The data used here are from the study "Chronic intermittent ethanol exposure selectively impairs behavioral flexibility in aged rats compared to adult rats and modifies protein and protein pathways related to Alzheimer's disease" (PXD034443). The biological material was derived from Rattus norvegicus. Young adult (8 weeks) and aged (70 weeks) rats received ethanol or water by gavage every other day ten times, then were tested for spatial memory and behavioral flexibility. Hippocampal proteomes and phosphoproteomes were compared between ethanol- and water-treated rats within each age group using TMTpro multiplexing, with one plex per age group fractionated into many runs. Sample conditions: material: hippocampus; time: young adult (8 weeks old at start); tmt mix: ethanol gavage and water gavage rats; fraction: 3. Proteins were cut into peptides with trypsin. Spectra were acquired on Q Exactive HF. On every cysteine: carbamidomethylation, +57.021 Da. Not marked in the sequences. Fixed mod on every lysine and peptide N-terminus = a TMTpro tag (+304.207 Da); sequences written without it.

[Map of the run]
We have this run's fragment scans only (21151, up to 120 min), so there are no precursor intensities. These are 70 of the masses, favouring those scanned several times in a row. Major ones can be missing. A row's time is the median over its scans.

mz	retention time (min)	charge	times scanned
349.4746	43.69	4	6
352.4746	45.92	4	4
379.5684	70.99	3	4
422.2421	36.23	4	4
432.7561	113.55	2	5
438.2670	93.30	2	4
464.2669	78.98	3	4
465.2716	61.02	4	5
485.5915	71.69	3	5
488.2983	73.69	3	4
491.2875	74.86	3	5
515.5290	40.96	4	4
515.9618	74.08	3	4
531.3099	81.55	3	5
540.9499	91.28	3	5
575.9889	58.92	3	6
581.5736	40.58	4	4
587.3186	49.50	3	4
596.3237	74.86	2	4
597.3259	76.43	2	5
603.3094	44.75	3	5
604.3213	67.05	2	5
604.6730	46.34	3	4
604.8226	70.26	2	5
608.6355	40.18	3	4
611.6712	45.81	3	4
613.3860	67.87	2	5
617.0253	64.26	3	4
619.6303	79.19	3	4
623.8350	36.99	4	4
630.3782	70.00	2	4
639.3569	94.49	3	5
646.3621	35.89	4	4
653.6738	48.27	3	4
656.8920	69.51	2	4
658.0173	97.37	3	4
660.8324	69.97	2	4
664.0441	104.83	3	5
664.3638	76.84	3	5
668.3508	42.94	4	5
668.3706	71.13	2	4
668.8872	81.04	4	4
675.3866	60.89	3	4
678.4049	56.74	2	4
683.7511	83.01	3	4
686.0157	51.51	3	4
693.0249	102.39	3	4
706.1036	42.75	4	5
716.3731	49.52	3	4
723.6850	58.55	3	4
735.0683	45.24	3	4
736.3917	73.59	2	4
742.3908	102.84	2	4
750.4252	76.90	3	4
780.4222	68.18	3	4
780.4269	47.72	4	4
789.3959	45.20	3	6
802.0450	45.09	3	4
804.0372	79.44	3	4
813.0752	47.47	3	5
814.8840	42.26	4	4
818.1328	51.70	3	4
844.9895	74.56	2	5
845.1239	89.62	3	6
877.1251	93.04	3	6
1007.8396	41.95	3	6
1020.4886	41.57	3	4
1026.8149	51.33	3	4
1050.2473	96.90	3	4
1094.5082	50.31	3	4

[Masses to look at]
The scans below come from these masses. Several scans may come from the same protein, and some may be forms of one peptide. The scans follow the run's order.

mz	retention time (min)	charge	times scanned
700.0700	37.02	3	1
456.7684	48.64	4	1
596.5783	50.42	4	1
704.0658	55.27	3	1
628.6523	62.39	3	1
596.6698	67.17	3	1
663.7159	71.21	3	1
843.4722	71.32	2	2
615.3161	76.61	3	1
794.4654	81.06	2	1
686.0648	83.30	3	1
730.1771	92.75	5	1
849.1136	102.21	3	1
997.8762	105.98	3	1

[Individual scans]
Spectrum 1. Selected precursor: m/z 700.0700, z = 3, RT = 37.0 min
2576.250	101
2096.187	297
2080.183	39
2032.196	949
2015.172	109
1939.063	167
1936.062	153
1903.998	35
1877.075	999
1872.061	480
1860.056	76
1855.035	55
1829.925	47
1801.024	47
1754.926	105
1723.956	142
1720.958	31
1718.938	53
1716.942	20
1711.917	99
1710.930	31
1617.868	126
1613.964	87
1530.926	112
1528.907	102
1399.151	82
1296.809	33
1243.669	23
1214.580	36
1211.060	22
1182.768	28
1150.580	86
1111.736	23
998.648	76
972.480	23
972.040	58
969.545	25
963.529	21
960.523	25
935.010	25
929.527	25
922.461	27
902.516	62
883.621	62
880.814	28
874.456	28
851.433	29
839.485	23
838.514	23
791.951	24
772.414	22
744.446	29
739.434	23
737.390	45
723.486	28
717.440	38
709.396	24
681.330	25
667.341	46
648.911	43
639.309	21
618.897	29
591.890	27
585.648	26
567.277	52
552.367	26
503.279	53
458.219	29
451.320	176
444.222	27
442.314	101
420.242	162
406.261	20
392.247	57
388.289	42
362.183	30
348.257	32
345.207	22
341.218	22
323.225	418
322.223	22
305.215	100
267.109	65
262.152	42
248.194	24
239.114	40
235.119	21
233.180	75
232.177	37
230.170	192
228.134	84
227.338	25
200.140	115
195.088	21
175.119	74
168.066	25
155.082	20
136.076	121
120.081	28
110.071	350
Best candidate: DM[Oxidation]PHNALDKK selected as M+1
Probability: 99%
Interpreted peaks: imm H at 110.071; cleaved tag at 305.215; a1 at 392.247; b1 at 420.242; y2^2 at 442.314; y1 at 451.320; b5^2 at 458.219; b2-CH4SO at 503.279; b2 at 567.277; y5^2 at 591.890; y6^2 at 648.911; y7^2 at 717.440; b4-CH4SO at 737.390; y9^2 at 839.485; b5-CH4SO at 851.433; y2 at 883.621; y3 at 998.648; y4 at 1111.736; b8-CH4SO at 1150.580; y5 at 1182.768; b8 at 1214.580; y6 at 1296.809; y8 at 1530.926; y9-CH4SO at 1613.964

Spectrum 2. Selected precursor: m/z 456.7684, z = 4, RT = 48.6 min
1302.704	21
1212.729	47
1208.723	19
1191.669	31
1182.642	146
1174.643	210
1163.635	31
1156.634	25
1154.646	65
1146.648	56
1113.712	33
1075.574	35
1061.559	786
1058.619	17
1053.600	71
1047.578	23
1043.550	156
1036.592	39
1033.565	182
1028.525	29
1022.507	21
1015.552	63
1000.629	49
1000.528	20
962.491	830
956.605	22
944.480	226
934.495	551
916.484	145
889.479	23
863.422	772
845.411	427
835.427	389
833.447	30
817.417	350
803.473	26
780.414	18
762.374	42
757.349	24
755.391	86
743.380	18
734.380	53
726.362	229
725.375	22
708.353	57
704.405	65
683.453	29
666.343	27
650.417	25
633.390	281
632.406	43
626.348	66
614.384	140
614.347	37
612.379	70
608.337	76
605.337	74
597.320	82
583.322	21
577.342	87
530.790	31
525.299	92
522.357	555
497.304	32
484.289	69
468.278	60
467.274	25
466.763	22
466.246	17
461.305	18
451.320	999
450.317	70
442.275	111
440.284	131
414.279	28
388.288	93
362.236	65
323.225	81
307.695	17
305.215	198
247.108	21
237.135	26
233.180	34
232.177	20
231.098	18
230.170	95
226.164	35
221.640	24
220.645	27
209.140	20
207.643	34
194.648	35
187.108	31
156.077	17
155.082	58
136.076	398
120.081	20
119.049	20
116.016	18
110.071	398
Best candidate: EEYHVVIQAK
Probability: 98%
Interpreted peaks: imm H at 110.071; imm Y at 136.076; int HV-CO at 209.140; y1^2 at 226.164; int HV at 237.135; cleaved tag at 305.215; int VVIQ at 440.284; y1 at 451.320; y2 at 522.357; y3-H2O at 632.406; y3-NH3 at 633.390; y3 at 650.417; b3-H2O at 708.353; b3 at 726.362; a4 at 835.427; b4-H2O at 845.411; b4 at 863.422; a5 at 934.495; b5-H2O at 944.480; b5 at 962.491; a6 at 1033.565; b6-H2O at 1043.550; b6 at 1061.559; a7 at 1146.648; b7-H2O at 1156.634; b7 at 1174.643; b8 at 1302.704

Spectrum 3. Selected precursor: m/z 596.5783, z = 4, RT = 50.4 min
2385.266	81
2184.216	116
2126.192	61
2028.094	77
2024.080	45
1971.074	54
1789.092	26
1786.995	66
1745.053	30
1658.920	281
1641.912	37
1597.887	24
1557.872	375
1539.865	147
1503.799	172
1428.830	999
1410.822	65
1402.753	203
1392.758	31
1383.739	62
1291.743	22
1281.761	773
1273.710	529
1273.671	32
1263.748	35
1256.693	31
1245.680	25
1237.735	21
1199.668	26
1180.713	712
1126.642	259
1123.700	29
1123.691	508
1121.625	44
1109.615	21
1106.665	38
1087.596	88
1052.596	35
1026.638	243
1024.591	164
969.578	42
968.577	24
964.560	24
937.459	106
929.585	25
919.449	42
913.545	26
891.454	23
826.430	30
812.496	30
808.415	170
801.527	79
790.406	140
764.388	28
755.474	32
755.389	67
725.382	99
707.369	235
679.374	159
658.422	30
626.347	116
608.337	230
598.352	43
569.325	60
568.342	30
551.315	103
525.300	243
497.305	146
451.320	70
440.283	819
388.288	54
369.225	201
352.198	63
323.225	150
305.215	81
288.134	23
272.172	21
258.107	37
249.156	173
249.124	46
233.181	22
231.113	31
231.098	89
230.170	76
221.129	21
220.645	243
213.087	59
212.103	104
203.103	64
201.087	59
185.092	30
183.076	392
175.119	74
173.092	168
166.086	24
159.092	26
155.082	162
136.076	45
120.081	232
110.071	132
Best candidate: EAGYTEFTGPPQKPPR
Probability: 99%
Interpreted peaks: imm F at 120.081; imm Y at 136.076; int GP at 155.082; y1 at 175.119; int TE-CO at 203.103; int TE-H2O at 213.087; int FT-CO at 221.129; int TE at 231.098; int FT-H2O at 231.113; int FT at 249.124; y2 at 272.172; cleaved tag at 305.215; y3-NH3 at 352.198; y3 at 369.225; int PQK at 658.422; b4-H2O at 707.369; b4 at 725.382; int PPQK at 755.474; y4 at 801.527; b5-H2O at 808.415; b5 at 826.430; y5 at 929.585; b6-H2O at 937.459; y6 at 1026.638; y7-NH3 at 1106.665; y7 at 1123.691; y8 at 1180.713; y9-H2O at 1263.748; y9 at 1281.761; y10-H2O at 1410.822; y10 at 1428.830; y11-H2O at 1539.865; y11 at 1557.872; y12 at 1658.920

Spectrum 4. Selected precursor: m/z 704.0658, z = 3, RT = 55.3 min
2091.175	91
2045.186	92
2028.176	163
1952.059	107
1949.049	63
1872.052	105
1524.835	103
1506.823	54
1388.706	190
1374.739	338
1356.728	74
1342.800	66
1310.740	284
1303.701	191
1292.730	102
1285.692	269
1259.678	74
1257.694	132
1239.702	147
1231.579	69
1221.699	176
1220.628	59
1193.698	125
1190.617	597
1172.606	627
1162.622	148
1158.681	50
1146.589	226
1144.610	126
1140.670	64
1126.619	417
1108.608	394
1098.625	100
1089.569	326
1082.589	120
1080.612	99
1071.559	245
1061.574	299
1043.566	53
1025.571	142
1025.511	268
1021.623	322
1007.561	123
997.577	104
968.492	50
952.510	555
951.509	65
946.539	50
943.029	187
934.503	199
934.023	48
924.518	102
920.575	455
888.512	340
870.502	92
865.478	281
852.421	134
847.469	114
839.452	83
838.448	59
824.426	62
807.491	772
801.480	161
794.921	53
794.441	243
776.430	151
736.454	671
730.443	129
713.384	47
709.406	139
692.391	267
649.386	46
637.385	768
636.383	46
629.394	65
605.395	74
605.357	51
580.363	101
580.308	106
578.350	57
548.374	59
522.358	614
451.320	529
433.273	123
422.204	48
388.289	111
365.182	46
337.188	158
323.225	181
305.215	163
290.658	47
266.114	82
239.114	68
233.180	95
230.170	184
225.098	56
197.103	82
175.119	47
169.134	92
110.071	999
Best candidate: QM[Oxidation]LTASHTLAVDAK
Probability: 99%
Interpreted peaks: imm H at 110.071; int SH-CO at 197.103; int SH at 225.098; int HT at 239.114; cleaved tag at 305.215; b1 at 433.273; y1 at 451.320; y2 at 522.358; b2 at 580.308; b3-CH4SO at 629.394; y3 at 637.385; y11^2 at 709.406; b4-CH4SO at 730.443; y4 at 736.454; b4-H2O at 776.430; b4 at 794.441; b12^2 at 794.921; b5-CH4SO at 801.480; y5 at 807.491; b5-H2O at 847.469; b5 at 865.478; b6-CH4SO at 888.512; y6 at 920.575; a6 at 924.518; b6-H2O at 934.503; b6 at 952.510; y7 at 1021.623; b7-CH4SO at 1025.571; a7 at 1061.574; b7-H2O at 1071.559; b7 at 1089.569; b8-CH4SO at 1126.619; y8-H2O at 1140.670; y8 at 1158.681; a8 at 1162.622; b8-H2O at 1172.606; b8 at 1190.617; b9-CH4SO at 1239.702; b9-H2O at 1285.692; b9 at 1303.701; b10-CH4SO at 1310.740; b10-H2O at 1356.728; b10 at 1374.739; b12-CH4SO at 1524.835

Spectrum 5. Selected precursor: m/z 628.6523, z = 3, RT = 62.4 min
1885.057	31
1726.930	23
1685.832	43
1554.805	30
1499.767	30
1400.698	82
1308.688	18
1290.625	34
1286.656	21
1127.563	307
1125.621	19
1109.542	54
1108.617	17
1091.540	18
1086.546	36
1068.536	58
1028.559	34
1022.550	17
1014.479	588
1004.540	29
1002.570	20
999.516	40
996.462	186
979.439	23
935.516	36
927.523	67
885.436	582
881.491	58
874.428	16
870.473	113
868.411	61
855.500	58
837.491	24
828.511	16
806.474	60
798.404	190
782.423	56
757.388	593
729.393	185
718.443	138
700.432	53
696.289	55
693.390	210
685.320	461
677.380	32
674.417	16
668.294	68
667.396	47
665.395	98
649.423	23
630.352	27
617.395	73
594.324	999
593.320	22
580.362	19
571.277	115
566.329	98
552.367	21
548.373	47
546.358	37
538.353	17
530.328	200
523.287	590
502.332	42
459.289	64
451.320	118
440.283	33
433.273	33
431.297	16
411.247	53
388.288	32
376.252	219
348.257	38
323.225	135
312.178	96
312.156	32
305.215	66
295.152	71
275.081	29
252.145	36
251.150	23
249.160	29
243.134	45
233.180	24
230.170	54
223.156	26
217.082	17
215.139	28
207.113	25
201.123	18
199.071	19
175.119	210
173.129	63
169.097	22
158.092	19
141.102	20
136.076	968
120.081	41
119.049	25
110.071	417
Best candidate: AM[Oxidation]AYLESINCVHR
Probability: 99%
Interpreted peaks: imm H at 110.071; imm Y at 136.076; y1-NH3 at 158.092; int SI-CO at 173.129; y1 at 175.119; int ES-H2O at 199.071; int SI at 201.123; int LE-CO at 215.139; int ES at 217.082; int LE at 243.134; int NC at 275.081; y2-NH3 at 295.152; cleaved tag at 305.215; y2 at 312.178; a1 at 348.257; b1 at 376.252; y3 at 411.247; b2-CH4SO at 459.289; b2 at 523.287; b3-CH4SO at 530.328; a3 at 566.329; y4 at 571.277; b3 at 594.324; y5-NH3 at 668.294; y5 at 685.320; b4-CH4SO at 693.390; a4 at 729.393; b4 at 757.388; y6 at 798.404; b5-CH4SO at 806.474; y7-NH3 at 868.411; b5 at 870.473; y7 at 885.436; b6-CH4SO at 935.516; y8-H2O at 996.462; b6 at 999.516; y8 at 1014.479; b7-CH4SO at 1022.550; b7-H2O at 1068.536; b7 at 1086.546; y9-H2O at 1109.542; y9 at 1127.563; y10 at 1290.625
Probable co-eluting peptide: AGIATHFVDSEK/3 at m/z 628.36, with b2 at 433.273; y1 at 451.320; b3 at 546.358; y2 at 580.362; b4 at 617.395; y3 at 667.396; b5 at 718.443; y4 at 782.423; b6 at 855.500; y5 at 881.491; b7 at 1002.570; y6 at 1028.559

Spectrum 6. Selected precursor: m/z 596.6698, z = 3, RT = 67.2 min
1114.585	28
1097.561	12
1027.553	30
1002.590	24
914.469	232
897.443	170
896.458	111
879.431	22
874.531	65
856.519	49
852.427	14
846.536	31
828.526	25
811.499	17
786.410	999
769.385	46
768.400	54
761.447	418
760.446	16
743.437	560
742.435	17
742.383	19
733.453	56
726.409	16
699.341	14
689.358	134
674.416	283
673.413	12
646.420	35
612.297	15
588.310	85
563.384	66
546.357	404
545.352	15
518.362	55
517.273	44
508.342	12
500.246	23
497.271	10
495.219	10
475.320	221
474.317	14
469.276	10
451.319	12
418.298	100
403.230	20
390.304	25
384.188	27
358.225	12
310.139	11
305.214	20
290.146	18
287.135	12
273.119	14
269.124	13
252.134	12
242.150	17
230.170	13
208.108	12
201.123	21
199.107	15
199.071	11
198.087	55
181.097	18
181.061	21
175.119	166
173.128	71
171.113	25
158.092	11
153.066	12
Best candidate: LGAQSIQPTANLDR
Probability: 99%
Interpreted peaks: y1-NH3 at 158.092; int PT-CO at 171.113; int SI-CO at 173.128; y1 at 175.119; int PT-H2O at 181.097; int PT at 199.107; int SI at 201.123; int IQ at 242.150; int AQS-H2O at 269.124; y2-NH3 at 273.119; int AQS at 287.135; y2 at 290.146; cleaved tag at 305.214; int PTAN at 384.188; a1 at 390.304; y3 at 403.230; b1 at 418.298; b2 at 475.320; int PTANL at 497.271; y4-NH3 at 500.246; y4 at 517.273; a3 at 518.362; b3 at 546.357; y5 at 588.310; int PTANLD at 612.297; a4 at 646.420; b4 at 674.416; y6 at 689.358; a5 at 733.453; b5-H2O at 743.437; b5 at 761.447; y7-H2O at 768.400; y7-NH3 at 769.385; y7 at 786.410; a6 at 846.536; b6-H2O at 856.519; b6 at 874.531; y8-H2O at 896.458; y8-NH3 at 897.443; y8 at 914.469; b7 at 1002.590; y9 at 1027.553; y10-NH3 at 1097.561; y10 at 1114.585

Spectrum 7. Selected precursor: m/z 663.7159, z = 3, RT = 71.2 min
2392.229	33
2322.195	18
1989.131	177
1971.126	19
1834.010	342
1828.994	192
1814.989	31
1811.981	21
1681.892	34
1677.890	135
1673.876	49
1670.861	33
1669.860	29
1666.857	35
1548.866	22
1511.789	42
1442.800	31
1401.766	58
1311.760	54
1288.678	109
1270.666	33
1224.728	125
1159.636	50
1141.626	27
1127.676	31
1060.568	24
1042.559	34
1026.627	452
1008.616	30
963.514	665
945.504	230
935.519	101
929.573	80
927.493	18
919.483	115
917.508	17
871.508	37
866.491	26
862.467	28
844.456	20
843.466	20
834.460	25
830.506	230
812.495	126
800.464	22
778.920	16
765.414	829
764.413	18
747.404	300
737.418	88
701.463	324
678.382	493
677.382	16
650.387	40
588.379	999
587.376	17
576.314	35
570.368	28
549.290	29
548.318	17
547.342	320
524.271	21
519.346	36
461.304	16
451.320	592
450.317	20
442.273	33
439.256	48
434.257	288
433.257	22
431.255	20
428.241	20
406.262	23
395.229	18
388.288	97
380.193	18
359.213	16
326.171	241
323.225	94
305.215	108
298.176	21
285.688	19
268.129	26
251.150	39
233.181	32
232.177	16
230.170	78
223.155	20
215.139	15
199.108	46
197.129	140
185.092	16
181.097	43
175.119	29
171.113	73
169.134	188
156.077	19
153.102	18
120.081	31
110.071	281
Best candidate: EIMSPTPVELHK
Probability: 99%
Interpreted peaks: imm H at 110.071; int PV-CO at 169.134; int PT-CO at 171.113; int PT-H2O at 181.097; int SP at 185.092; int PV at 197.129; int PT at 199.108; int LH-CO at 223.155; int LH at 251.150; int TPV at 298.176; cleaved tag at 305.215; int PVE at 326.171; int ELH at 380.193; int PTPV at 395.229; a1 at 406.262; b1 at 434.257; int PVEL at 439.256; y1 at 451.320; a2 at 519.346; int PTPVE at 524.271; b2 at 547.342; y2-H2O at 570.368; int PVELH at 576.314; y2 at 588.379; a3 at 650.387; b3 at 678.382; y3 at 701.463; a4 at 737.418; b4-H2O at 747.404; b4 at 765.414; y4-H2O at 812.495; y4 at 830.506; b5-H2O at 844.456; b5 at 862.467; y5 at 929.573; a6 at 935.519; b6-H2O at 945.504; b6 at 963.514; y6-H2O at 1008.616; y6 at 1026.627; b7-H2O at 1042.559; b7 at 1060.568; y7 at 1127.676; b8-H2O at 1141.626; b8 at 1159.636; y8 at 1224.728; b9-H2O at 1270.666; b9 at 1288.678; y9 at 1311.760; b10 at 1401.766; y10 at 1442.800; p at 1989.131

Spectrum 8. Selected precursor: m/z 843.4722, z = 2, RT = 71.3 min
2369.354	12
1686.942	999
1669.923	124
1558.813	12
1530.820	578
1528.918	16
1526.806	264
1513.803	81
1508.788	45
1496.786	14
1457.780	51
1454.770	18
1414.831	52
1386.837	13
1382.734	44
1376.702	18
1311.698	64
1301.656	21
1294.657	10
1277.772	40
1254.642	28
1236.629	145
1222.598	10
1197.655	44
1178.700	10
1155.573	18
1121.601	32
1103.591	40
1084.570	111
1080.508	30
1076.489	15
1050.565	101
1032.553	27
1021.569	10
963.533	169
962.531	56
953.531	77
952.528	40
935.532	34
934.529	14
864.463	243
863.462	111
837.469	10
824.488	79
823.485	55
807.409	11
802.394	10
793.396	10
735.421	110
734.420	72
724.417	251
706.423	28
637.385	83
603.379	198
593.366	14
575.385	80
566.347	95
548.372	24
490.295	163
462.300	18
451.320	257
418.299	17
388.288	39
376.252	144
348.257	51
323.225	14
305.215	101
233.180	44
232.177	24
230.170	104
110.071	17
Best candidate: ANLMEVSADK
Probability: 99%
Interpreted peaks: cleaved tag at 305.215; a1 at 348.257; b1 at 376.252; y1 at 451.320; a2 at 462.300; b2 at 490.295; y2 at 566.347; a3 at 575.385; b3 at 603.379; y3 at 637.385; a4 at 706.423; y4 at 724.417; b4 at 734.420; y5 at 823.485; b5 at 863.462; y6 at 952.528; b6 at 962.531

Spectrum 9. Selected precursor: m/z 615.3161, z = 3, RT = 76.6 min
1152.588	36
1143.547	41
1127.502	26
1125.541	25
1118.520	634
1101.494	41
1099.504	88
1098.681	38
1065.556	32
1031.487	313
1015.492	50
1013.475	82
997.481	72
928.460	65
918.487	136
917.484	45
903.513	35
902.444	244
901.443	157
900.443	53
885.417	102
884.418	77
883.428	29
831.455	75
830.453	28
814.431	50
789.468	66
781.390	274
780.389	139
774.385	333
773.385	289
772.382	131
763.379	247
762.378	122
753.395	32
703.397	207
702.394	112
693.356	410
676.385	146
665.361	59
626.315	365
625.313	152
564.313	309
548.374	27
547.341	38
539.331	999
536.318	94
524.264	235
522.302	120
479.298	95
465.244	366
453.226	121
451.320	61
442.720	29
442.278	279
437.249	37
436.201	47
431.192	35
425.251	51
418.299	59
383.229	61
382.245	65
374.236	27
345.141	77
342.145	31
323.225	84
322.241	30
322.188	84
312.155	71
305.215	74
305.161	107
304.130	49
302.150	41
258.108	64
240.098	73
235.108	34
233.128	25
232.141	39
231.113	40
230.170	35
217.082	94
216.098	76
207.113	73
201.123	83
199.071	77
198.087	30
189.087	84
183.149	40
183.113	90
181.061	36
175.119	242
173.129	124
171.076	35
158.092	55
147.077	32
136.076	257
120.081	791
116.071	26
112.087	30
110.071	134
Best candidate: CVESFSQYPPLGR
Probability: 99%
Interpreted peaks: imm R-NH3 at 112.087; imm F at 120.081; imm Y at 136.076; y1-NH3 at 158.092; y1 at 175.119; y2 at 232.141; cleaved tag at 305.215; y4-NH3 at 425.251; a1 at 437.249; y4 at 442.278; b1 at 465.244; y5-NH3 at 522.302; y9-NH3^2 at 524.264; a2 at 536.318; y5 at 539.331; b2 at 564.313; a3 at 665.361; b3 at 693.356; y6 at 702.394; b4-H2O at 762.378; b4 at 780.389; y7 at 830.453; y8 at 917.484

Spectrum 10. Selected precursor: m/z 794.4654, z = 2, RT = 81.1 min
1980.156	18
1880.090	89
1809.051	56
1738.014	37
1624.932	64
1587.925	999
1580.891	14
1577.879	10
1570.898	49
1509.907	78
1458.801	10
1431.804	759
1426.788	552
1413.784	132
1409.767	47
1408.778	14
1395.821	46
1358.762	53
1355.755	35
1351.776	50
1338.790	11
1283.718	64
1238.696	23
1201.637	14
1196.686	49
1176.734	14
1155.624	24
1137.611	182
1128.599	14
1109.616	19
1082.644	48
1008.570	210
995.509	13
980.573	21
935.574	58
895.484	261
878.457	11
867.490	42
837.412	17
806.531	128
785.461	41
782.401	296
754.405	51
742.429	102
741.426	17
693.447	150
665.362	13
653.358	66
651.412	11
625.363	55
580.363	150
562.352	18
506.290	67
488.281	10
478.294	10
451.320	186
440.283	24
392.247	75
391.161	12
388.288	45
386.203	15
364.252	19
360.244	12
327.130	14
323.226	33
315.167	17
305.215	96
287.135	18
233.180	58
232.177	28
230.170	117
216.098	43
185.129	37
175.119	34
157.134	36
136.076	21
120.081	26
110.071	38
Best candidate: SNFELLEK
Probability: 99%
Interpreted peaks: imm F at 120.081; cleaved tag at 305.215; a1 at 364.252; int NFE at 391.161; b1 at 392.247; y1 at 451.320; a2 at 478.294; b2-H2O at 488.281; b2 at 506.290; y2-H2O at 562.352; y2 at 580.363; a3 at 625.363; b3 at 653.358; y3 at 693.447; a4 at 754.405; b4 at 782.401; p-H2O^2 at 785.461; y4 at 806.531; a5 at 867.490; b5-NH3 at 878.457; b5 at 895.484; y5 at 935.574; a6 at 980.573; b6 at 1008.570; y6 at 1082.644; a7 at 1109.616; b7 at 1137.611; y7 at 1196.686; p at 1587.925

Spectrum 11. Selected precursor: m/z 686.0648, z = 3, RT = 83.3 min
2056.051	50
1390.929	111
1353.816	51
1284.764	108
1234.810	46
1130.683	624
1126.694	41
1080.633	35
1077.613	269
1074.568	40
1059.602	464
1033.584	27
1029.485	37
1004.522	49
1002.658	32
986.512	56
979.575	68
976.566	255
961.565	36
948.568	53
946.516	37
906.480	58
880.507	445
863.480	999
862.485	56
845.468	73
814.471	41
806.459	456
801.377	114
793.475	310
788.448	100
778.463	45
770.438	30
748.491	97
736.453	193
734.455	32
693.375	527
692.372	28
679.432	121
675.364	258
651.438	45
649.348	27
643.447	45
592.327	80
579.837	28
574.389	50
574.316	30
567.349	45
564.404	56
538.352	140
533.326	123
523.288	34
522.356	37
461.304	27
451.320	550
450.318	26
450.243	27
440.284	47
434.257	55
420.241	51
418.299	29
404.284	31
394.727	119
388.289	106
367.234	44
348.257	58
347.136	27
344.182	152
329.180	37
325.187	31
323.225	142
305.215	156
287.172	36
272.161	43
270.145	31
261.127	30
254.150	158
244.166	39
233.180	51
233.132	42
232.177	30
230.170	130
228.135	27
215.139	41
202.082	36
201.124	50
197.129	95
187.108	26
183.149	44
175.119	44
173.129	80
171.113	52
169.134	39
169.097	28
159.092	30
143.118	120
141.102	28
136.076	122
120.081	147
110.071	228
Best candidate: EGTTLGLTVSGGIDK
Probability: 98%
Interpreted peaks: int LG-CO at 143.118; int VS-H2O at 169.097; int LG at 171.113; int TV-CO at 173.129; int VS at 187.108; int TL-H2O at 197.129; int TV at 201.124; int SGG at 202.082; int TL at 215.139; int GGI at 228.135; int TLG-H2O at 254.150; int TLG at 272.161; cleaved tag at 305.215; b1 at 434.257; y1 at 451.320; b3-H2O at 574.316; b3 at 592.327; b4-H2O at 675.364; y3 at 679.432; b4 at 693.375; y4 at 736.453; a5 at 778.463; b5-H2O at 788.448; y5 at 793.475; b5 at 806.459; b6-H2O at 845.468; b6 at 863.480; y6 at 880.507; a7 at 948.568; y7-H2O at 961.565; b7 at 976.566; y7 at 979.575; b8-H2O at 1059.602; b8 at 1077.613; y8 at 1080.633

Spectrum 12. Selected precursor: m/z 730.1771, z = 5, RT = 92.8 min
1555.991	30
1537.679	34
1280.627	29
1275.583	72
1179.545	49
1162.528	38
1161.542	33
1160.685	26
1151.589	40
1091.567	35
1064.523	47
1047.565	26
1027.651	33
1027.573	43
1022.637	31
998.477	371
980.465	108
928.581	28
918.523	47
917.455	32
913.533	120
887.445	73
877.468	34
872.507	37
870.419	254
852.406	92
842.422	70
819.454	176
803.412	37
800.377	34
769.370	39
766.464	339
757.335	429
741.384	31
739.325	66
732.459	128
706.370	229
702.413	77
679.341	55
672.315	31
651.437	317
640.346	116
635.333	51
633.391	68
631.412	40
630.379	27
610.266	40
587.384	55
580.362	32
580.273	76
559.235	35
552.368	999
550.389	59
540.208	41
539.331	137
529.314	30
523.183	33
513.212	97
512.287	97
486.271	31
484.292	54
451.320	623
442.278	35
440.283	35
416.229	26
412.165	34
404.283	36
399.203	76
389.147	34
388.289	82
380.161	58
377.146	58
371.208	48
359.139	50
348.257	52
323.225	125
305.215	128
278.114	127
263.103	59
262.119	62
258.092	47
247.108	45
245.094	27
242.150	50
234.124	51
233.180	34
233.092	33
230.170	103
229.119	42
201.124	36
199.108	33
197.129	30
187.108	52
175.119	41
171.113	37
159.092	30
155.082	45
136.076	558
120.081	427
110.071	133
Best candidate: SGDAAIVEMVPGKPM[Oxidation]CVESFSQYPPLGR
Probability: 50%
Runners-up: SGDAAIVEM[Oxidation]VPGKPMCVESFSQYPPLGR (40%)
Interpreted peaks (first sequence): imm F at 120.081; imm Y at 136.076; y1 at 175.119; cleaved tag at 305.215; y4 at 442.278; y5 at 539.331; b4 at 635.333; b5 at 706.370; b6 at 819.454; b7 at 918.523; b8 at 1047.565; y10 at 1151.589; y11 at 1280.627

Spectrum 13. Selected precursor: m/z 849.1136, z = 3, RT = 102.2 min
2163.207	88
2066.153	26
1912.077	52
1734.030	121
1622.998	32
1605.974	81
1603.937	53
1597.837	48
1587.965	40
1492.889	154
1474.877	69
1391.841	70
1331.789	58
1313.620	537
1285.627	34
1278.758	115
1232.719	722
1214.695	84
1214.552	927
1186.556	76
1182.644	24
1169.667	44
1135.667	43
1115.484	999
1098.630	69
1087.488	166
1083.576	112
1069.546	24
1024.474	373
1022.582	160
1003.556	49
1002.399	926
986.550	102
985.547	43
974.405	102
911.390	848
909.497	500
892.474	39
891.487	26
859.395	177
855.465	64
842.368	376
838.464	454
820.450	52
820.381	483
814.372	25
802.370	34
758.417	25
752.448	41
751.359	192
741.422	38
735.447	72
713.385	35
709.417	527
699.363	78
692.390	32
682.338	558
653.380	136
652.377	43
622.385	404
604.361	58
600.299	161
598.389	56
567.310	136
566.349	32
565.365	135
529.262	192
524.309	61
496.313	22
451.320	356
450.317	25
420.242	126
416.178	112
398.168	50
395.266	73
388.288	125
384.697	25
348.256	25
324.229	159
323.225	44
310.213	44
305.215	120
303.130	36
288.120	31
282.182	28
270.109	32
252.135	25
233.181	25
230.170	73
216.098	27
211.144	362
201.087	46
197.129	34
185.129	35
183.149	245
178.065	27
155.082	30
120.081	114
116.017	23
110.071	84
Best candidate: DFDCCLVVPLIAESGNK
Probability: 99%
Interpreted peaks: imm F at 120.081; int PL-CO at 183.149; int IA at 185.129; int VP at 197.129; int AE at 201.087; int PL at 211.144; int AES-H2O at 270.109; int AES at 288.120; cleaved tag at 305.215; int VPL at 310.213; int PLI at 324.229; int PLIA at 395.266; b1 at 420.242; y1 at 451.320; int PLIAE at 524.309; y2 at 565.365; b2 at 567.310; y3 at 622.385; b3 at 682.338; y4-NH3 at 692.390; y4 at 709.417; a4 at 814.372; y5-H2O at 820.450; y5 at 838.464; b4 at 842.368; y6-H2O at 891.487; y6-NH3 at 892.474; y6 at 909.497; a5 at 974.405; b5 at 1002.399; y7 at 1022.582; a6 at 1087.488; b6 at 1115.484; y8 at 1135.667; a7 at 1186.556; b7 at 1214.552; y9 at 1232.719; a8 at 1285.627; b8 at 1313.620; y10 at 1331.789

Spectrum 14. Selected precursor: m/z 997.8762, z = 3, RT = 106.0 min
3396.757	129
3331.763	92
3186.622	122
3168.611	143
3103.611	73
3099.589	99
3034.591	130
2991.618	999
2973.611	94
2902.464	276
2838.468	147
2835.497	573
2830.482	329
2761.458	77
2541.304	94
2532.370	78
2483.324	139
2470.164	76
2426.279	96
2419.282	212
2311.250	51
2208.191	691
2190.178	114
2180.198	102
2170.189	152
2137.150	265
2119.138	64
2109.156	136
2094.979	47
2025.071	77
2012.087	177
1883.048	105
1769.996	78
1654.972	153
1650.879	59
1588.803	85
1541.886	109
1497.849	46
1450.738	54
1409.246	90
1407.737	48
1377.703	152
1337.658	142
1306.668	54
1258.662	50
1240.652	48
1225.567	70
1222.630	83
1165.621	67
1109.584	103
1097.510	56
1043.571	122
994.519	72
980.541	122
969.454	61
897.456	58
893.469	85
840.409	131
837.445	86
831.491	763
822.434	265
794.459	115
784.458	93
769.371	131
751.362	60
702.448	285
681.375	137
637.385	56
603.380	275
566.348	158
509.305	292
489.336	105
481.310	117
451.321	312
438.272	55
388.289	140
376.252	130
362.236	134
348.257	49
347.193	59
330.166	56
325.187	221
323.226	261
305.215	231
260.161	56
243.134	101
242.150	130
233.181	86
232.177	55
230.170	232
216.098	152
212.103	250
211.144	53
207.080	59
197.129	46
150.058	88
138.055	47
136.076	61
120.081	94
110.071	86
Best candidate: GFPTDATLDDIKEWLDDK
Probability: 99%
Interpreted peaks: imm F at 120.081; cleaved tag at 305.215; int TLD at 330.166; b1 at 362.236; y1 at 451.321; a2 at 481.310; b2 at 509.305; y2 at 566.348; y3 at 681.375; y4 at 794.459; b5 at 822.434; b6 at 893.469; y5 at 980.541; b7 at 994.519; y6 at 1109.584; b9 at 1222.630; b10 at 1337.658; b11 at 1450.738; y7 at 1541.886; y8 at 1654.972; y9 at 1769.996; b12 at 1883.048; b13 at 2012.087; y13 at 2170.189; b15 at 2311.250; b16 at 2426.279; y16 at 2483.324; b17 at 2541.304; p at 2991.618

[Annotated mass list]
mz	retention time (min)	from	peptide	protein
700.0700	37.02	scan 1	DM[Oxidation]PHNALDKK selected as M+1	Ptk2b
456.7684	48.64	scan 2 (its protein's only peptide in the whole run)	EEYHVVIQAK	Cdh11 (rests on one peptide)
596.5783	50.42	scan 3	EAGYTEFTGPPQKPPR	Ptk2b
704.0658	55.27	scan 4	QM[Oxidation]LTASHTLAVDAK	Ptk2b
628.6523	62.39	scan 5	AM[Oxidation]AYLESINCVHR	Ptk2b
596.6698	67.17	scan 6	LGAQSIQPTANLDR	Ptk2b
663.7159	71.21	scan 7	EIMSPTPVELHK	Grip1
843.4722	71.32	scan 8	ANLMEVSADK	Ssb
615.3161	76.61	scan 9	CVESFSQYPPLGR	Eef1a2
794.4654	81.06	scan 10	SNFELLEK	Ptk2b
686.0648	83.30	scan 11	EGTTLGLTVSGGIDK	Grip1
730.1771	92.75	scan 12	SGDAAIVEMVPGKPM[Oxidation]CVESFSQYPPLGR (site uncertain)	Eef1a2
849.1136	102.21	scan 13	DFDCCLVVPLIAESGNK	Grip1
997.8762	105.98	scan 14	GFPTDATLDDIKEWLDDK	Ssb

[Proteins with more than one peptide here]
- Scans 1, 3, 4, 5, 6 and 10: 6 peptides of Protein-tyrosine kinase 2-beta (Ptk2b, P70600). These scans cover residues 189-206, 536-548, 846-875 and 975-988 of its 1009 residues.
- Scans 7, 11 and 13: 3 peptides of Glutamate receptor-interacting protein 1 (Grip1, P97879). These scans cover residues 60-74, 977-988 and 1045-1061 of its 1112 residues.
- Scans 8 and 14: 2 peptides of Lupus La protein homolog (Ssb, P38656). These scans cover residues 77-86 and 117-134 of its 415 residues.
- Scans 9 and 12: 2 peptides of Elongation factor 1-alpha 2 (Eef1a2, P62632). These scans cover residues 396-423 of its 463 residues.